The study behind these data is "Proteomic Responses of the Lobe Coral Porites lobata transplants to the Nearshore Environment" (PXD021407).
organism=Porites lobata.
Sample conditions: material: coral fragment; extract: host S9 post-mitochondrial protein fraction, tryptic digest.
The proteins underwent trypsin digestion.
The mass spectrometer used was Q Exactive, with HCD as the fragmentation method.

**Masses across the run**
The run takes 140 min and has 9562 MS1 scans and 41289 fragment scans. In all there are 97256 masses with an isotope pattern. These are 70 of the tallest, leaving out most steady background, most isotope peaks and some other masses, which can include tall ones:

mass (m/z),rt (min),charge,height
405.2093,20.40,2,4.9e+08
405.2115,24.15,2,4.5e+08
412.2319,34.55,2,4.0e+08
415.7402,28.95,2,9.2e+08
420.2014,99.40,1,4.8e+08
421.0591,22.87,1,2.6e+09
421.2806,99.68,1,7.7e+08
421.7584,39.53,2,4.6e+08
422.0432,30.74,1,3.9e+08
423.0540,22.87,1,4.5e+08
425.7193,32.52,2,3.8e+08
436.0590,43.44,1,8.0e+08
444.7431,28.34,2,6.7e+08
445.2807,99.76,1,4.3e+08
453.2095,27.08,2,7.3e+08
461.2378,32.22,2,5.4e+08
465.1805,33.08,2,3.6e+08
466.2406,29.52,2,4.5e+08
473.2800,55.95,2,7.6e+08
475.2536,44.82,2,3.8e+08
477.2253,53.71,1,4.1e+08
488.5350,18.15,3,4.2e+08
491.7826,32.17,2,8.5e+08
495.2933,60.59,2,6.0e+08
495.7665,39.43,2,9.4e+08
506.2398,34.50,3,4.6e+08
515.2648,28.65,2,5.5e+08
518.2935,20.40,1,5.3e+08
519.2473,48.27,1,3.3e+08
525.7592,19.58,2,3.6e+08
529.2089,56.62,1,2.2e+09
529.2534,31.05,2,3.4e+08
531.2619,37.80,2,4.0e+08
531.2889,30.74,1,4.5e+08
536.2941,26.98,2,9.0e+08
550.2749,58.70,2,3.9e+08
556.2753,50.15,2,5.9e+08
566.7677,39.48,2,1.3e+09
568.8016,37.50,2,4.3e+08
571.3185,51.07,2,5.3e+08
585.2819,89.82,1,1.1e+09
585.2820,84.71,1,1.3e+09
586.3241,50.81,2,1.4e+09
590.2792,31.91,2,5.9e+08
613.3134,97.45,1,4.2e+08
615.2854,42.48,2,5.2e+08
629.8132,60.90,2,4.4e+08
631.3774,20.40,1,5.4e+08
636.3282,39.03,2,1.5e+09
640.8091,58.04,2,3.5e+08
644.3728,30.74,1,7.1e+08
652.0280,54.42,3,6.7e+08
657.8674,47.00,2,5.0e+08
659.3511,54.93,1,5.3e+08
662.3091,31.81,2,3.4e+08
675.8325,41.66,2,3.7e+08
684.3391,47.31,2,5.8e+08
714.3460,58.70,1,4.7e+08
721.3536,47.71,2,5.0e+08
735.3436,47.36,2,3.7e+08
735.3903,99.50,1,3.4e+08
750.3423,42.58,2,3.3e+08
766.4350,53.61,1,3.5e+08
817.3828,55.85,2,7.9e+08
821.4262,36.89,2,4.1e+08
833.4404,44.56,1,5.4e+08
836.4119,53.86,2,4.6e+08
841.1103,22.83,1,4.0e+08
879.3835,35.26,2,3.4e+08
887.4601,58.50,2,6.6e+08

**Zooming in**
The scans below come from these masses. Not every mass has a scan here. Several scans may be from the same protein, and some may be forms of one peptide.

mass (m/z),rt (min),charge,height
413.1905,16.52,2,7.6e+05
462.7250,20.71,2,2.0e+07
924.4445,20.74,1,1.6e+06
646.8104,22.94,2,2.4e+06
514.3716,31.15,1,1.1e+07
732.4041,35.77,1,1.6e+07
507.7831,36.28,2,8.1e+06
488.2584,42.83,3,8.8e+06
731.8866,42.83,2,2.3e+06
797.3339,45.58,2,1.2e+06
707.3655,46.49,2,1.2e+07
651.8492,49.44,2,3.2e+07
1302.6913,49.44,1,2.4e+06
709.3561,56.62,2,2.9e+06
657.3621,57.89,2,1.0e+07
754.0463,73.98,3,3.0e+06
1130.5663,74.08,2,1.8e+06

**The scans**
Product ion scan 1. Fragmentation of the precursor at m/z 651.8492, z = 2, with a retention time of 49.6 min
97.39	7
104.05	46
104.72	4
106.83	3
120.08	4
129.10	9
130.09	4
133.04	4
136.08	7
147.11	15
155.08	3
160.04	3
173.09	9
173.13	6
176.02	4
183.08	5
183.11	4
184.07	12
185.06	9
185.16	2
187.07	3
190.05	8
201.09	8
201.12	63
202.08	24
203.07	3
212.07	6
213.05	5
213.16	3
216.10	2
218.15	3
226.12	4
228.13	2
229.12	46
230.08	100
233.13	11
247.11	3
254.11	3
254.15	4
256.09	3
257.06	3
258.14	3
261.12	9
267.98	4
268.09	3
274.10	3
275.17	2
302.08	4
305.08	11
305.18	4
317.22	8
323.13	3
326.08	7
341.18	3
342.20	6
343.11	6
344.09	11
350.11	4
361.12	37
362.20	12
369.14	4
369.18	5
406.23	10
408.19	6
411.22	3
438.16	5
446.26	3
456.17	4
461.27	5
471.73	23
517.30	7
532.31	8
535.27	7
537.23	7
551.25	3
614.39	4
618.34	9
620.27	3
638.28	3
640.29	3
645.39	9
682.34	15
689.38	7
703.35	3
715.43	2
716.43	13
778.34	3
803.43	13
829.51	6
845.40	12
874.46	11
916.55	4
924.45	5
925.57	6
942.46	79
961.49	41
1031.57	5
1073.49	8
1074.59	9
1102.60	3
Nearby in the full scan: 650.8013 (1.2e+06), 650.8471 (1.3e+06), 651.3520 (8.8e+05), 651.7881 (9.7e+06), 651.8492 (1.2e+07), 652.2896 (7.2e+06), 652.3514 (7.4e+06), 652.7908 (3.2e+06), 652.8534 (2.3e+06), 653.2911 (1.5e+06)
Ions assigned: 147.11 = y1 +K, 275.17 = y2 +Q, 362.20 = y3 +S, 461.27 = y4 +V, 532.31 = y5 +A, 645.39 = y6 +L, 716.43 = y7 +A, 829.51 = y8 +L, 916.55 = y9 +S, 1031.57 = y10 +D, 1102.60 = y11 +A, 201.09 = b2 +EA, 129.10 = y1-H2O, 130.09 = y1-NH3, 258.14 = y2-NH3, 183.08 = b2-H2O, 254.11 = b3-H2O, 369.14 = b4-H2O, 456.17 = b5-H2O, 640.29 = b7-H2O, 173.09 = a2
Top hit: EAADSLALAVSQK (fairly high)
Likely co-fragmented peptide: NDMPYFETSAK/2 at m/z 651.79, with 218.15 = y2, 230.08 = b2, 305.18 = y3, 361.12 = b3, 406.23 = y4, 535.27 = y5, 682.34 = y6, 845.40 = y7, 942.46 = y8, 1073.49 = y9

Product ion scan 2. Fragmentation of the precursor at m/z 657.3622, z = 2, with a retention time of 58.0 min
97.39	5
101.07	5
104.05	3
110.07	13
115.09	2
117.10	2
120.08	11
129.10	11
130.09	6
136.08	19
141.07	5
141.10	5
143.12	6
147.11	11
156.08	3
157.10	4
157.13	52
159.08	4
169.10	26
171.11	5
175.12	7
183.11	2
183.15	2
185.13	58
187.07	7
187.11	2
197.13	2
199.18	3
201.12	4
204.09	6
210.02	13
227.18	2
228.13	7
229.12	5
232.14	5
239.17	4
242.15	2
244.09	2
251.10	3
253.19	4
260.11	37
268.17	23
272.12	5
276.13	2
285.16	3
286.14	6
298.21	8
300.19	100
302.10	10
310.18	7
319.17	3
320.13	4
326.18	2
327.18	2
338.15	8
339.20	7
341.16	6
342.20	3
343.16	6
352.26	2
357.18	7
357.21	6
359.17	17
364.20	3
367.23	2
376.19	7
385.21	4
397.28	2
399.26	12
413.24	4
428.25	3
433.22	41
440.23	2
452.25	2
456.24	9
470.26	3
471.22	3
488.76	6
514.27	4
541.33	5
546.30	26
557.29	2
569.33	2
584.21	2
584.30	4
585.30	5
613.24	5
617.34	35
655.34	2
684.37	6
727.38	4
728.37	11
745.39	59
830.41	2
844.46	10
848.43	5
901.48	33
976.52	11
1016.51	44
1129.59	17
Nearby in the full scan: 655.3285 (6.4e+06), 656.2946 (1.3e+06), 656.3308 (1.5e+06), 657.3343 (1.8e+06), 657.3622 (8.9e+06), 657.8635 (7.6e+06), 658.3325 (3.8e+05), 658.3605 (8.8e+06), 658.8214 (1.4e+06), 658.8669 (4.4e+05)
Ions assigned: 175.12 = y1 +R, 232.14 = y2 +G, 319.17 = y3 +S, 376.19 = y4 +G, 433.22 = y5 +G, 546.30 = y6 +L, 617.34 = y7 +A, 745.39 = y8 +Q, 844.46 = y9 +V, 901.48 = y10 +G, 1016.51 = y11 +D, 1129.59 = y12 +L, 185.13 = b2 +AL, 298.21 = b3 +L, 413.24 = b4 +D, 470.26 = b5 +G, 569.33 = b6 +V, 727.38 = y8-H2O, 728.37 = y8-NH3, 364.20 = y8-H2O²⁺, 452.25 = b5-H2O, 157.13 = a2, 541.33 = a6, 129.10 = internal GV-CO, 143.12 = internal LG-CO, 157.10 = internal GV, 171.11 = internal LG, 199.18 = internal LL-CO, 201.12 = internal LD-CO, 227.18 = internal LL, 228.13 = internal VQ, 229.12 = internal LD, 242.15 = internal ALG, 272.12 = internal DGV, 285.16 = internal GVQ, 286.14 = internal LDG, 342.20 = internal LLD, 385.21 = internal LDGV, 101.07 = immonium Q
Top hit: ALLDGVQALGGSGR (high)

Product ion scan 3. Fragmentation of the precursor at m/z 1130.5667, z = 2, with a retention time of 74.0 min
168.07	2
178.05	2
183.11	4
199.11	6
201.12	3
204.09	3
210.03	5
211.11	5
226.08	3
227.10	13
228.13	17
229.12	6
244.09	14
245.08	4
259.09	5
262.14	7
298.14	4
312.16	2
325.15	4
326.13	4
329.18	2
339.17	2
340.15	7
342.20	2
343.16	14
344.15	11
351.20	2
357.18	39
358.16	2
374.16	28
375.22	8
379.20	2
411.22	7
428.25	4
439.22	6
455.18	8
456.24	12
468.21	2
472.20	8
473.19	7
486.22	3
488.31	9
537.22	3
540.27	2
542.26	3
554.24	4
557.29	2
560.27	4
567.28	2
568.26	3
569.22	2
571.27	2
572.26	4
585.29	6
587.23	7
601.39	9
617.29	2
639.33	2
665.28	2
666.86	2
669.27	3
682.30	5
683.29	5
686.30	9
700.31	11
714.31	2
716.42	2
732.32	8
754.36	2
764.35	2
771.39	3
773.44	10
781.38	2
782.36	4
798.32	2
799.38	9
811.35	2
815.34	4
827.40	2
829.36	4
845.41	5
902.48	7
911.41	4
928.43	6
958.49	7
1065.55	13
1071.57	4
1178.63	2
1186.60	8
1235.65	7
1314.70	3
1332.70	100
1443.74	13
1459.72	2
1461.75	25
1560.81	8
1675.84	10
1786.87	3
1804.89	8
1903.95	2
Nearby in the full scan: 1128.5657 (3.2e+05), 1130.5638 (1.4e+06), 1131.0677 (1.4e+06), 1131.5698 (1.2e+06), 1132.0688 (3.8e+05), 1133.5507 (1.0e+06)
Ions assigned: 262.14 = y2 +DK, 375.22 = y3 +L, 488.31 = y4 +L, 601.39 = y5 +I, 716.42 = y6 +D, 773.44 = y7 +G, 902.48 = y8 +E, 1065.55 = y9 +Y, 1178.63 = y10 +L, 1235.65 = y11 +G, 1332.70 = y12 +P, 666.86 = y12²⁺, 1461.75 = y13 +E, 1560.81 = y14 +V, 1675.84 = y15 +D, 1804.89 = y16 +E, 1903.95 = y17 +V, 228.13 = b2 +IN, 357.18 = b3 +E, 456.24 = b4 +V, 585.29 = b5 +E, 700.31 = b6 +D, 799.38 = b7 +V, 928.43 = b8 +E, 1314.70 = y12-H2O, 1443.74 = y13-H2O, 1786.87 = y16-H2O, 211.11 = b2-NH3, 339.17 = b3-H2O, 340.15 = b3-NH3, 439.22 = b4-NH3, 567.28 = b5-H2O, 568.26 = b5-NH3, 682.30 = b6-H2O, 683.29 = b6-NH3, 781.38 = b7-H2O, 782.36 = b7-NH3, 911.41 = b8-NH3, 329.18 = a3, 428.25 = a4, 557.29 = a5, 771.39 = a7, 199.11 = internal EP-CO, 201.12 = internal EV-CO, 226.08 = internal NE-H2O, 227.10 = internal EP, 229.12 = internal EV, 244.09 = internal NE, 245.08 = internal ED, 325.15 = internal NEV-H2O, 326.13 = internal VED-H2O, 342.20 = internal DIL, 343.16 = internal NEV, 344.15 = internal VED, 358.16 = internal EVE, 472.20 = internal NEVE, 473.19 = internal EVED, 560.27 = internal PGLYE, 617.29 = internal PGLYEG
Top hit: INEVEDVEPGLYEGDILLDK (high)

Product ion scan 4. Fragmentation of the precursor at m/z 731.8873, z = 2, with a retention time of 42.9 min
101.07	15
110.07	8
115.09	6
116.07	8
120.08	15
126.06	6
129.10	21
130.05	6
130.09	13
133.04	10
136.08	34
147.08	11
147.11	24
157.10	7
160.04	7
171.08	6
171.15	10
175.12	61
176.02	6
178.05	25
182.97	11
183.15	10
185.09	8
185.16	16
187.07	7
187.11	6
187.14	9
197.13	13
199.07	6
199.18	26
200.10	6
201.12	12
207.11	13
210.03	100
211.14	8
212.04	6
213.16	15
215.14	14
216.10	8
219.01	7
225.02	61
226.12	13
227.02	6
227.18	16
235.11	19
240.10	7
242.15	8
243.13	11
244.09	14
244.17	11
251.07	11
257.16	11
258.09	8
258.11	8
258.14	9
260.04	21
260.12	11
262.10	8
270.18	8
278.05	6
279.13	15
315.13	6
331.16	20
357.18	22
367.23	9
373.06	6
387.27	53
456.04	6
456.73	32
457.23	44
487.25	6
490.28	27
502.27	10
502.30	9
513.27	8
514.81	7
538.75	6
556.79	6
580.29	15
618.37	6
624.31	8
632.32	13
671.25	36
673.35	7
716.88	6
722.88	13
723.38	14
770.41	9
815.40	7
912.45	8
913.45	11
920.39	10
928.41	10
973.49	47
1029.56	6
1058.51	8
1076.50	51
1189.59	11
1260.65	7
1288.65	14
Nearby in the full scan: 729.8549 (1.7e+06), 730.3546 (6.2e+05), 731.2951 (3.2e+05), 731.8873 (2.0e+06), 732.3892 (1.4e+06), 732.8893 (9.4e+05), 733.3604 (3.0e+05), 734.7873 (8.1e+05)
Ions assigned: 175.12 = y1 +R, 387.27 = y3 +IV, 502.30 = y4 +D, 973.49 = y9, 487.25 = y9²⁺, 235.11 = b2 +SF, 490.28 = b4 +VR, 1076.50 = b10, 538.75 = b10²⁺, 1189.59 = b11 +I, 1288.65 = b12 +V, 257.16 = y2-NH3, 556.79 = y10-NH3²⁺, 207.11 = a2, 1260.65 = a12, 722.88 = parent-H2O²⁺, 723.38 = parent-NH3²⁺, 457.23 = internal EDIV, 120.08 = immonium F
Top hit: SFVRPSGTEDIVR (high)

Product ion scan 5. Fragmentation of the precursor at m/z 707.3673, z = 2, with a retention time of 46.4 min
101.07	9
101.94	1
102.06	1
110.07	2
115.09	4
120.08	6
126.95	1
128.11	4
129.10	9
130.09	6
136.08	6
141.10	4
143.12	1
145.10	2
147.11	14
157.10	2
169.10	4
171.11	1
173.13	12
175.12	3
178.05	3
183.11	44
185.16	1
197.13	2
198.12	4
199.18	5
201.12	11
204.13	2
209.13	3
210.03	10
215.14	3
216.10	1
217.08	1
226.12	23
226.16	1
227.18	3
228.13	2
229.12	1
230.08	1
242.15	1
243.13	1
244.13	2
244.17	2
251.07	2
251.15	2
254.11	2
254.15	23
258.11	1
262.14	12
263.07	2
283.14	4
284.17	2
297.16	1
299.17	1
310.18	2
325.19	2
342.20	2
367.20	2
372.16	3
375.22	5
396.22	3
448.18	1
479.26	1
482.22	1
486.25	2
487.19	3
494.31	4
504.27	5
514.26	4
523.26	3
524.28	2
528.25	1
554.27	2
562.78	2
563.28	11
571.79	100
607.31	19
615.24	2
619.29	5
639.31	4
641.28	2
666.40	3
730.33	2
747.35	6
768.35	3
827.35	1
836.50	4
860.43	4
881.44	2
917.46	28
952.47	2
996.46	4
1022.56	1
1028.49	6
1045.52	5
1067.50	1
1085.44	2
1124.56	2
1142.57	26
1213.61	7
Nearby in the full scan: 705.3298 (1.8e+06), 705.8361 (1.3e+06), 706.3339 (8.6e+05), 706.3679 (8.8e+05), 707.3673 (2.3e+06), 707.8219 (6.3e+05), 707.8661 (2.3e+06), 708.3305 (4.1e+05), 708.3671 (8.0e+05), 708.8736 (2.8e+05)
Ions assigned: 147.11 = y1 +K, 262.14 = y2 +D, 375.22 = y3 +I, 504.27 = y4 +E, 619.29 = y5 +D, 747.35 = y6 +Q, 860.43 = y7 +L, 917.46 = y8 +G, 1045.52 = y9 +Q, 523.26 = y9²⁺, 1142.57 = y10 +P, 571.79 = y10²⁺, 1213.61 = y11 +A, 607.31 = y11²⁺, 201.12 = b2 +VT, 129.10 = y1-H2O, 130.09 = y1-NH3, 244.13 = y2-H2O, 486.25 = y4-H2O, 730.33 = y6-NH3, 1028.49 = y9-NH3, 514.26 = y9-H2O²⁺, 1124.56 = y10-H2O, 562.78 = y10-H2O²⁺, 563.28 = y10-NH3²⁺, 183.11 = b2-H2O, 254.15 = b3-H2O, 479.26 = b5-H2O, 173.13 = a2, 244.17 = a3, 141.10 = internal AP-CO, 143.12 = internal GL-CO, 169.10 = internal AP, 171.11 = internal GL, 198.12 = internal PQ-CO, 215.14 = internal EI-CO, 226.12 = internal PQ, 229.12 = internal ID, 242.15 = internal LQ, 243.13 = internal EI, 283.14 = internal PQG, 297.16 = internal APQ, 299.17 = internal QGL, 396.22 = internal PQGL, 524.28 = internal PQGLQ, 639.31 = internal PQGLQD, 101.07 = immonium Q, 102.06 = immonium E
Top hit: VTAPQGLQDEIDK (high)

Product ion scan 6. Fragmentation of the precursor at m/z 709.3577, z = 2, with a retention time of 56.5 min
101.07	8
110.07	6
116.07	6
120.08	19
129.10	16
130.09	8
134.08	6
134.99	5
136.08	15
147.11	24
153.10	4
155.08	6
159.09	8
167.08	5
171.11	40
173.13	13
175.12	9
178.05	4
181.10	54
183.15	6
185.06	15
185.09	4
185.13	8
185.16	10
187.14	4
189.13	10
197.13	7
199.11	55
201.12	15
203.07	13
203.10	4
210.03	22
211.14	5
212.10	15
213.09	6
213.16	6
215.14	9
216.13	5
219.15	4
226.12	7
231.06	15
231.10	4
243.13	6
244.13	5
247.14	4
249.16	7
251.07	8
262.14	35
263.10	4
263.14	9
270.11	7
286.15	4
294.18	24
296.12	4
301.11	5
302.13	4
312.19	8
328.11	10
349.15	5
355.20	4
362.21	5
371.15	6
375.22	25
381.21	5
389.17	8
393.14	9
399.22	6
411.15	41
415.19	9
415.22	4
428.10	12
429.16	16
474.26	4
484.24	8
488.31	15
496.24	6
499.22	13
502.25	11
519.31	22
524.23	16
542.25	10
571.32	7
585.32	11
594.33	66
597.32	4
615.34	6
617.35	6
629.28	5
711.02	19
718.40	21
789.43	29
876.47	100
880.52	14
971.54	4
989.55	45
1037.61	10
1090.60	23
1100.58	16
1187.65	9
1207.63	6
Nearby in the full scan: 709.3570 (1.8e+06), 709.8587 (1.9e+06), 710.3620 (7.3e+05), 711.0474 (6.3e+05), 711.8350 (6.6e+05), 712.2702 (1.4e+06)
Ions assigned: 147.11 = y1 +K, 262.14 = y2 +D, 375.22 = y3 +I, 488.31 = y4 +I, 617.35 = y5 +E, 718.40 = y6 +T, 789.43 = y7 +A, 876.47 = y8 +S, 989.55 = y9 +L, 1090.60 = y10 +T, 1187.65 = y11 +P, 594.33 = y11²⁺, 231.06 = b2 +DD, 328.11 = b3 +P, 429.16 = b4 +T, 542.25 = b5 +L, 629.28 = b6 +S, 129.10 = y1-H2O, 130.09 = y1-NH3, 244.13 = y2-H2O, 971.54 = y9-H2O, 585.32 = y11-H2O²⁺, 411.15 = b4-H2O, 524.23 = b5-H2O, 203.07 = a2, 171.11 = internal PT-CO, 173.13 = internal LS-CO, 181.10 = internal PT-H2O, 185.09 = internal DP-CO, 187.14 = internal TL-CO, 197.13 = internal TL-H2O, 199.11 = internal PT, 201.12 = internal LS, 203.10 = internal TE-CO, 213.09 = internal DP, 215.14 = internal TL, 231.10 = internal TE, 243.13 = internal EI, 294.18 = internal PTL-H2O, 302.13 = internal ATE, 312.19 = internal PTL, 389.17 = internal SATE, 399.22 = internal PTLS, 415.22 = internal ATEI
Top hit: DDPTLSATEIIDK (high)

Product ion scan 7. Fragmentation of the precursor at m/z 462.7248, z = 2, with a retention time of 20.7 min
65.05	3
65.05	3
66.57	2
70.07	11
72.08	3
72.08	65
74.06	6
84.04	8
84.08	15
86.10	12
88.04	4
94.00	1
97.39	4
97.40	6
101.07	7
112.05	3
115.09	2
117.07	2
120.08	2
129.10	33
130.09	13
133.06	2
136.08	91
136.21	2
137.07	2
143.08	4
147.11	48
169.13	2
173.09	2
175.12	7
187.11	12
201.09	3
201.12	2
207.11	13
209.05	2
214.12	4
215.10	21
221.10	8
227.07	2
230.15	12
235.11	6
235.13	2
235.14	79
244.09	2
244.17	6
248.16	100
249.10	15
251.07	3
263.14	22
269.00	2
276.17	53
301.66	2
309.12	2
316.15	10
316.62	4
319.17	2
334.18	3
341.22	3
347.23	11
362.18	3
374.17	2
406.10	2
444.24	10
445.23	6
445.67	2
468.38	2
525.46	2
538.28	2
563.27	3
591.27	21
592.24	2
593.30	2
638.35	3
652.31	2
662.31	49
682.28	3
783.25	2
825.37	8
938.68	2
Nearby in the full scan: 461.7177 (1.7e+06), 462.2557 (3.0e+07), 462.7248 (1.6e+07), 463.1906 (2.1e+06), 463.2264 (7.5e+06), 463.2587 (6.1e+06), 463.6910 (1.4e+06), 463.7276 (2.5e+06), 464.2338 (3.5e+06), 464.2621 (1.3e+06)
Ions assigned: 175.12 = y1 +R, 276.17 = y2 +T, 591.27 = y5 +EAD, 662.31 = y6 +A, 825.37 = y7 +Y, 263.14 = b2 +VY, 334.18 = b3 +A, 374.17 = y3-NH3, 235.14 = a2, 173.09 = internal AE-CO, 201.09 = internal AE, 207.11 = internal YA-CO, 235.11 = internal YA, 72.08 = immonium V, 74.06 = immonium T, 84.04 = immonium E-H2O, 88.04 = immonium D, 136.08 = immonium Y
Top hit: VYAEADTR (fairly high)

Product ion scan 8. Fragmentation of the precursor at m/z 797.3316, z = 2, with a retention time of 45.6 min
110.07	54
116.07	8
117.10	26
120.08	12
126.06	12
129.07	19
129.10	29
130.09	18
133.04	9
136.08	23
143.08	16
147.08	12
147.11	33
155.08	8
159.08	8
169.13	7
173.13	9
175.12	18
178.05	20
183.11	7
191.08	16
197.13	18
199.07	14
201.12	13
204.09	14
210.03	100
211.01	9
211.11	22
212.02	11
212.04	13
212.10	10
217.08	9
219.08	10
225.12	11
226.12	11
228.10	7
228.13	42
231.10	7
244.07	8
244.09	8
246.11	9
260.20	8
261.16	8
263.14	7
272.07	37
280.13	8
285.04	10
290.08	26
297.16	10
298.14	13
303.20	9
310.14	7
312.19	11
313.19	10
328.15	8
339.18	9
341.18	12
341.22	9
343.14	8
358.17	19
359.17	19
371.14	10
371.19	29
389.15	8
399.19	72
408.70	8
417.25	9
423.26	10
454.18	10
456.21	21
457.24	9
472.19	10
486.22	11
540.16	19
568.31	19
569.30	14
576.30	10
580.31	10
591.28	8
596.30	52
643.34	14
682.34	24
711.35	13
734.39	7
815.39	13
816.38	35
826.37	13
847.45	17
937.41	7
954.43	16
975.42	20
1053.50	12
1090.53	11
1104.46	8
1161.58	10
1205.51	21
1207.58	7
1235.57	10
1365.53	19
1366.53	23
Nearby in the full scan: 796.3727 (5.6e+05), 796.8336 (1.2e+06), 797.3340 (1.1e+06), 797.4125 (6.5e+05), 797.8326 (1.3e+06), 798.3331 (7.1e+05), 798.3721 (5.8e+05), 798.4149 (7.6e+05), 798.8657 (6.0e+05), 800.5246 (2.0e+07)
Ions assigned: 147.11 = y1 +K, 260.20 = y2 +L, 423.26 = y3 +Y, 643.34 = y5 +GY, 815.39 = y7 +GD, 975.42 = y8 +C[Carbamidomethyl], 1104.46 = y9 +E, 1205.51 = y10 +T, 290.08 = b2 +EC[Carbamidomethyl], 389.15 = b3 +V, 129.10 = y1-H2O, 130.09 = y1-NH3, 568.31 = y4-H2O, 569.30 = y4-NH3, 272.07 = b2-H2O, 371.14 = b3-H2O, 472.19 = b4-H2O, 133.04 = immonium C(cam), 136.08 = immonium Y
Top hit: EC[Carbamidomethyl]VTEC[Carbamidomethyl]GDGYYLK (high)

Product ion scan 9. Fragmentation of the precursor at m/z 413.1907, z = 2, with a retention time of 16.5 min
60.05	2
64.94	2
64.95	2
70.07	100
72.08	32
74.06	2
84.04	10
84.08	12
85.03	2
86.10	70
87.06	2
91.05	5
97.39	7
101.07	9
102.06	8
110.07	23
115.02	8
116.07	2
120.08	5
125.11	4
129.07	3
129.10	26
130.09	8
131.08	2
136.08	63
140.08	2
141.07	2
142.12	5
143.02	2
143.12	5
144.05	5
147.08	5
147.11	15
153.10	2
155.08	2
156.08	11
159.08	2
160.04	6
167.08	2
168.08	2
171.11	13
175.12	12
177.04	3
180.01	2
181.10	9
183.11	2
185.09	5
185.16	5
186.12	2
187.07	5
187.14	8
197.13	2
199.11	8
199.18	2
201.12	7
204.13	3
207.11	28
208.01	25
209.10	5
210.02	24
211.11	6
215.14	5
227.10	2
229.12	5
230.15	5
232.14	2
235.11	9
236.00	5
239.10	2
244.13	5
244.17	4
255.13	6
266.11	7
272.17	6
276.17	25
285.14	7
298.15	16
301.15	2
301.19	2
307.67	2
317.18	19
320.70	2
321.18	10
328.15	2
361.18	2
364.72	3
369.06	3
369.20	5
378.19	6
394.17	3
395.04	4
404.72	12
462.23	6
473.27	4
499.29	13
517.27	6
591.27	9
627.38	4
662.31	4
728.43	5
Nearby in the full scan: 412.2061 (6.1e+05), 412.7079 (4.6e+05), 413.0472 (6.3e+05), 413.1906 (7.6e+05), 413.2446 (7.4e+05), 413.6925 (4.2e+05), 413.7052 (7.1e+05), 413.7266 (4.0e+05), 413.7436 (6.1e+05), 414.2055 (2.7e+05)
Against scan 7, the neutral mass is about 99.07 Da lighter. The peaks in common include scan 7's y1, y2, y5 and y6. Shifted by that mass: that scan's b3 to 235.11 (b2 here).
Ions assigned: 175.12 = y1 +R, 276.17 = y2 +T, 462.23 = y4 +AD, 591.27 = y5 +E, 662.31 = y6 +A, 235.11 = b2 +YA, 207.11 = a2, 74.06 = immonium T, 84.04 = immonium E-H2O, 102.06 = immonium E, 136.08 = immonium Y
Top hit: YAEADTR (low)

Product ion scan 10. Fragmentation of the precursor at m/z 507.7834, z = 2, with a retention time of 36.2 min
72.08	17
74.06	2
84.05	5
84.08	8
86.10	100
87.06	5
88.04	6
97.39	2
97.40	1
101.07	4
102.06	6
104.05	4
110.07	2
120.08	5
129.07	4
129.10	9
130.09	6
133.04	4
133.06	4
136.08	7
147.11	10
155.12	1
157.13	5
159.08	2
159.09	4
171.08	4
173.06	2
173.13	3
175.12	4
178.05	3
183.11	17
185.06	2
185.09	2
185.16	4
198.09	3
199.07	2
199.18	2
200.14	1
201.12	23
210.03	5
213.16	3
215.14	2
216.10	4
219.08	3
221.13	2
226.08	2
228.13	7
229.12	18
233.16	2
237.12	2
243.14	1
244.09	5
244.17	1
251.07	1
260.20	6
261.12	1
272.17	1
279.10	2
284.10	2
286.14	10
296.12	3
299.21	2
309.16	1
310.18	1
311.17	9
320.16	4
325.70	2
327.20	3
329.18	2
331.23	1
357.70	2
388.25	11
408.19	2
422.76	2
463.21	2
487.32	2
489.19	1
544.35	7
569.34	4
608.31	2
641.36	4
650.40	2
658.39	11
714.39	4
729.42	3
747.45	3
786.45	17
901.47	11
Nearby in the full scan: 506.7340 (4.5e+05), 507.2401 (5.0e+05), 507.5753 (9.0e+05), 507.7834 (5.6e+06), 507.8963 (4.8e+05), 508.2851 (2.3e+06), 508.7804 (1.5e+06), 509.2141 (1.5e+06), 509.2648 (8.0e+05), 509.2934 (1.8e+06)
Ions assigned: 147.11 = y1 +K, 260.20 = y2 +L, 331.23 = y3 +A, 388.25 = y4 +G, 487.32 = y5 +V, 244.17 = y5²⁺, 544.35 = y6 +G, 658.39 = y7 +N, 729.42 = y8 +A, 786.45 = y9 +G, 901.47 = y10 +D, 229.12 = b2 +LD, 286.14 = b3 +G, 129.10 = y1-H2O, 130.09 = y1-NH3, 641.36 = y7-NH3, 201.12 = a2, 101.07 = internal GA-CO, 129.07 = internal GA, 173.06 = internal DG, 228.13 = internal VGA, 244.09 = internal DGA, 72.08 = immonium V, 84.08 = immonium K-NH3, 86.10 = immonium L/I, 87.06 = immonium N, 88.04 = immonium D
Top hit: LDGANGVGALK (high)

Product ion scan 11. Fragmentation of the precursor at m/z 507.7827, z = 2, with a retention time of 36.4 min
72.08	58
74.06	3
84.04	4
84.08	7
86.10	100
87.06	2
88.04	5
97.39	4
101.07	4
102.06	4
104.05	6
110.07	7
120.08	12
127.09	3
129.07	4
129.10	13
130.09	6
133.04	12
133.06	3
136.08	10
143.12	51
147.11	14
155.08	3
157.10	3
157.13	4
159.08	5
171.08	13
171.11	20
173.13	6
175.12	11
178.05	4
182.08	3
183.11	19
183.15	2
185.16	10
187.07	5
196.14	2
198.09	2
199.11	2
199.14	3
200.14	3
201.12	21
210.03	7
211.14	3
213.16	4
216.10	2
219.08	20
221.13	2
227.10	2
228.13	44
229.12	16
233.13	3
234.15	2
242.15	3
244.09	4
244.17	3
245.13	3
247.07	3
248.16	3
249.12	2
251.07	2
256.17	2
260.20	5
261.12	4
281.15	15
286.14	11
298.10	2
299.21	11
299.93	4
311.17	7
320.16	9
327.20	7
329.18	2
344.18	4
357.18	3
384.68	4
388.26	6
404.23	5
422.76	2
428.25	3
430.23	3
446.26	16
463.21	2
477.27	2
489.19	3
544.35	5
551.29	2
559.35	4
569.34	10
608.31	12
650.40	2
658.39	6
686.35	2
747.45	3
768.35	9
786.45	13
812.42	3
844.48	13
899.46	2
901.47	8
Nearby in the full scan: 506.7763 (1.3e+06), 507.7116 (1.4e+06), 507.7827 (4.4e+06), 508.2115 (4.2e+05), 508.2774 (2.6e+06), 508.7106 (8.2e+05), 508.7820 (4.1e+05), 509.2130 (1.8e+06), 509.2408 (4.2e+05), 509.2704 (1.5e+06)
The same precursor as scan 10 and at about the same time. Recurring here: scan 10's y1, y2, y4, y5²⁺, y6, y7, y9 and y10.
Ions assigned: 147.11 = y1 +K, 260.20 = y2 +L, 388.26 = y4 +GA, 244.17 = y5²⁺ +V, 544.35 = y6 +G, 658.39 = y7 +N, 786.45 = y9 +GA, 901.47 = y10 +D, 229.12 = b2 +LD, 286.14 = b3 +G, 357.18 = b4 +A, 129.10 = y1-H2O, 130.09 = y1-NH3, 201.12 = a2, 329.18 = a4, 228.13 = internal VGA, 242.15 = internal GAL, 244.09 = internal DGA, 72.08 = immonium V, 84.08 = immonium K-NH3, 86.10 = immonium L/I, 87.06 = immonium N, 88.04 = immonium D
Top hit: LDGANGVGALK (high)

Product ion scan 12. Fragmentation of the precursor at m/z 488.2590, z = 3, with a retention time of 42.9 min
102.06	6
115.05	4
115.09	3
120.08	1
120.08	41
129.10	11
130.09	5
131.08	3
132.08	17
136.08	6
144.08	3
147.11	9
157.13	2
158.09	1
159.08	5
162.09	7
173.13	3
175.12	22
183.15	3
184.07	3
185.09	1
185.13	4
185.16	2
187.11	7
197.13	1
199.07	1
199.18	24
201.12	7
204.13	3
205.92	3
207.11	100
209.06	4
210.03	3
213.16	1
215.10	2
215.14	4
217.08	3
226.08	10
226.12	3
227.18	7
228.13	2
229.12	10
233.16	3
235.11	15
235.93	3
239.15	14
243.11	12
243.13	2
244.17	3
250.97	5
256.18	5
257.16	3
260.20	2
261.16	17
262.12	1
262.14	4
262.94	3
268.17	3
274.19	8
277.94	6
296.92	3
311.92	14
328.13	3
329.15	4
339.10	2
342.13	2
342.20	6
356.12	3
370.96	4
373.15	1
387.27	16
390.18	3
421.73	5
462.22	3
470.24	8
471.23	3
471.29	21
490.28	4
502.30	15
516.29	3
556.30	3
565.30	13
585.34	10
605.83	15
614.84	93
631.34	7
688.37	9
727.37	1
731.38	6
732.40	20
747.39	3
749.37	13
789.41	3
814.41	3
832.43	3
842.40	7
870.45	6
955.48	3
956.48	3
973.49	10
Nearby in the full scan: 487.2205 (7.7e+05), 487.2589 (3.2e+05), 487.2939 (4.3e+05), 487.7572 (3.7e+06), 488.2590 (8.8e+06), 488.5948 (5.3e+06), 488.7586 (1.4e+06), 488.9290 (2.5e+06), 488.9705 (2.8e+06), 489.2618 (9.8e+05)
Same neutral mass as scan 4, in a different charge state and at about the same time. The peaks in common include that scan's b2, b4, y1, y3, y4 and y9.
Ions assigned: 175.12 = y1 +R, 274.19 = y2 +V, 387.27 = y3 +I, 502.30 = y4 +D, 631.34 = y5 +E, 789.41 = y7 +GT, 973.49 = y9 +PS, 565.30 = y10²⁺ +R, 614.84 = y11²⁺ +V, 688.37 = y12²⁺ +F, 235.11 = b2 +SF, 490.28 = b4 +VR, 731.38 = b7 +PSG, 832.43 = b8 +T, 158.09 = y1-NH3, 256.18 = y2-H2O, 257.16 = y2-NH3, 955.48 = y9-H2O, 556.30 = y10-H2O²⁺, 605.83 = y11-H2O²⁺, 814.41 = b8-H2O, 207.11 = a2, 131.08 = internal GT-CO, 159.08 = internal GT, 185.09 = internal PS, 185.16 = internal IV-CO, 201.12 = internal DI-CO, 213.16 = internal IV, 229.12 = internal DI, 102.06 = immonium E, 120.08 = immonium F, 956.48 = y9-H2O iso1
Top hit: SFVRPSGTEDIVR (high)

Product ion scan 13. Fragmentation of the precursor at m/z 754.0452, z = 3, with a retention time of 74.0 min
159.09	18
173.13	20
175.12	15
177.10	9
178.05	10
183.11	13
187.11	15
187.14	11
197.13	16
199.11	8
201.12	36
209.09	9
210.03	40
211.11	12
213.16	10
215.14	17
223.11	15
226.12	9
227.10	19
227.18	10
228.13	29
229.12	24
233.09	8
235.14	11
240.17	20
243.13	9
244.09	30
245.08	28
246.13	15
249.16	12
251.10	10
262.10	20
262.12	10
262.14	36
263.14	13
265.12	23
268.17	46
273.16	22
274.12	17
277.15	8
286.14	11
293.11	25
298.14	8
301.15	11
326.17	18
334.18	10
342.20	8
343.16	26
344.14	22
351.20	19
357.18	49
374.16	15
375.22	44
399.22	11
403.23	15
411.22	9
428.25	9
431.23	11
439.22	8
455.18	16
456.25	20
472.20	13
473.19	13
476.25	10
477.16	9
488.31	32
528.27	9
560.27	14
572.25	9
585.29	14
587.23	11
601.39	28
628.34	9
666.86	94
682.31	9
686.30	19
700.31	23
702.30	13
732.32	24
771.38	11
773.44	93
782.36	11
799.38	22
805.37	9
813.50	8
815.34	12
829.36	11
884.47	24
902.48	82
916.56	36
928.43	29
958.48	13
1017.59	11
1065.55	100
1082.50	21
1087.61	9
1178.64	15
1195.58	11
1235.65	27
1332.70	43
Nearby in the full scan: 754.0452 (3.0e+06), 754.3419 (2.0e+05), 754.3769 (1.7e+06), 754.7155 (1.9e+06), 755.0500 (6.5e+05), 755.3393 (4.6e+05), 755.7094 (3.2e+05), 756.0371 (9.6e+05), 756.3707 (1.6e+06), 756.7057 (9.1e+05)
The same neutral mass as scan 3, in a different charge state and at about the same time. Shared peaks include scan 3's y5, y7, y8, y9, y10, y11, y12 and y12²⁺.
Ions assigned: 262.14 = y2 +DK, 375.22 = y3 +L, 488.31 = y4 +L, 601.39 = y5 +I, 773.44 = y7 +GD, 902.48 = y8 +E, 1065.55 = y9 +Y, 1178.64 = y10 +L, 1235.65 = y11 +G, 1332.70 = y12 +P, 666.86 = y12²⁺, 228.13 = b2 +IN, 357.18 = b3 +E, 456.25 = b4 +V, 585.29 = b5 +E, 700.31 = b6 +D, 799.38 = b7 +V, 928.43 = b8 +E, 1082.50 = b10 +PG, 1195.58 = b11 +L, 884.47 = y8-H2O, 211.11 = b2-NH3, 439.22 = b4-NH3, 682.31 = b6-H2O, 782.36 = b7-NH3, 428.25 = a4, 771.38 = a7, 199.11 = internal EP-CO, 201.12 = internal EV-CO, 209.09 = internal EP-H2O, 227.10 = internal EP, 227.18 = internal IL, 229.12 = internal EV, 244.09 = internal NE, 245.08 = internal ED, 249.16 = internal LY-CO, 265.12 = internal YE-CO, 268.17 = internal PGL, 277.15 = internal LY, 286.14 = internal GDI, 293.11 = internal YE, 326.17 = internal VEP, 334.18 = internal GLY, 342.20 = internal DIL, 343.16 = internal NEV, 344.14 = internal VED, 399.22 = internal GDIL, 431.23 = internal PGLY, 472.20 = internal NEVE, 473.19 = internal EVED, 560.27 = internal PGLYE
Top hit: INEVEDVEPGLYEGDILLDK (high)

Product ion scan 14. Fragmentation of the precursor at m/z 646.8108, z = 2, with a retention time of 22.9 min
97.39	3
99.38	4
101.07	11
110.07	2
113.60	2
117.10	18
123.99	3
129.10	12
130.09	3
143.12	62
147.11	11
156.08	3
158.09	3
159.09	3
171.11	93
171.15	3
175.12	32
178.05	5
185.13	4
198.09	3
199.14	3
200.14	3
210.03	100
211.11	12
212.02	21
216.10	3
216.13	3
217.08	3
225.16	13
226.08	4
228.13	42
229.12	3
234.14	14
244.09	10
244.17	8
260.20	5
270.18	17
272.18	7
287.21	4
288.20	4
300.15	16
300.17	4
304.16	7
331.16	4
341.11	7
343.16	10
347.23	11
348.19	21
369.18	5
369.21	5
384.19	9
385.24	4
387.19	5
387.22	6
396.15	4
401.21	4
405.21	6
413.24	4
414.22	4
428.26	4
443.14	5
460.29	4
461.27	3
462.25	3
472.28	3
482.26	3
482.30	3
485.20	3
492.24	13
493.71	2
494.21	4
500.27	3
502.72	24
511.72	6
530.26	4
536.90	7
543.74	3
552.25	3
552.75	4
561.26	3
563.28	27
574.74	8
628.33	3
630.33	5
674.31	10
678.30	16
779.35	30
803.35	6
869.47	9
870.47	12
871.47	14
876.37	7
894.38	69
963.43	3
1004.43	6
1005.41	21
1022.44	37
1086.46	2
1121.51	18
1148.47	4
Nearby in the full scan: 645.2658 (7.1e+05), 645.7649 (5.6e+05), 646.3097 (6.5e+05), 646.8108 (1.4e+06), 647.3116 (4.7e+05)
Ions assigned: 175.12 = y1 +R, 304.16 = y2 +E, 405.21 = y3 +T, 492.24 = y4 +S, 563.28 = y5 +A, 678.30 = y6 +D, 779.35 = y7 +T, 894.38 = y8 +D, 1022.44 = y9 +Q, 511.72 = y9²⁺, 1121.51 = y10 +V, 561.26 = y10²⁺, 171.11 = b2 +AV, 270.18 = b3 +V, 158.09 = y1-NH3, 876.37 = y8-H2O, 1004.43 = y9-H2O, 1005.41 = y9-NH3, 502.72 = y9-H2O²⁺, 552.25 = y10-H2O²⁺, 552.75 = y10-NH3²⁺, 143.12 = a2, 171.15 = internal VV-CO, 199.14 = internal VV, 200.14 = internal VQ-CO, 216.10 = internal QD-CO, 217.08 = internal DT, 228.13 = internal VQ, 244.09 = internal QD, 343.16 = internal VQD, 101.07 = immonium Q
Top hit: AVVQDTDASTER via the M+1 peak (high)

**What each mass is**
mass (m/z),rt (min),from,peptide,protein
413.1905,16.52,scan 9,YAEADTR (uncertain),"Phosphoacetylglucosamine mutase (A0ABN8NIK5), if the peptide is right"
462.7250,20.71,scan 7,VYAEADTR,Phosphoacetylglucosamine mutase (A0ABN8NIK5)
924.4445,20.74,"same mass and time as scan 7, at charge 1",VYAEADTR,Phosphoacetylglucosamine mutase (A0ABN8NIK5)
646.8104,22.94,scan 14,AVVQDTDASTER via the M+1 peak,Phosphoacetylglucosamine mutase (A0ABN8NIK5)
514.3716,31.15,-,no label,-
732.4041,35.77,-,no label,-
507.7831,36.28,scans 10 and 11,LDGANGVGALK,Phosphoacetylglucosamine mutase (A0ABN8NIK5)
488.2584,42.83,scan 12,SFVRPSGTEDIVR,Phosphoacetylglucosamine mutase (A0ABN8NIK5)
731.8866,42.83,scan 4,SFVRPSGTEDIVR,Phosphoacetylglucosamine mutase (A0ABN8NIK5)
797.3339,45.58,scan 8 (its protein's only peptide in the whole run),EC[Carbamidomethyl]VTEC[Carbamidomethyl]GDGYYLK,Deleted in malignant brain tumors 1 protein-like (A0ABN8Q2U5) (rests on one peptide)
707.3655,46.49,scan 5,VTAPQGLQDEIDK,Phosphoacetylglucosamine mutase (A0ABN8NIK5)
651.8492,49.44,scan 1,EAADSLALAVSQK,Phosphoacetylglucosamine mutase (A0ABN8NIK5)
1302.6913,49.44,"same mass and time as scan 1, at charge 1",EAADSLALAVSQK,Phosphoacetylglucosamine mutase (A0ABN8NIK5)
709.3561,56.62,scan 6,DDPTLSATEIIDK,Metalloendopeptidase (A0ABN8NHQ3)
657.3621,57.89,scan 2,ALLDGVQALGGSGR,Phosphoacetylglucosamine mutase (A0ABN8NIK5)
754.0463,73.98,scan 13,INEVEDVEPGLYEGDILLDK,Metalloendopeptidase (A0ABN8NHQ3)
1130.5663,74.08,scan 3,INEVEDVEPGLYEGDILLDK,Metalloendopeptidase (A0ABN8NHQ3)

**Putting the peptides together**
- Scans 1, 2, 4, 5, 7, 10, 11, 12 and 14: 7 peptides of Phosphoacetylglucosamine mutase (PLOB_00018739, A0ABN8NIK5). These scans cover residues 139-152, 208-218, 389-400, 473-485 and 495-528 of its 540 residues. Scan 9 may belong here too.
- Scans 3, 6 and 13: 2 peptides of Metalloendopeptidase (PLOB_00011137, A0ABN8NHQ3). These scans cover residues 32-64 of its 763 residues.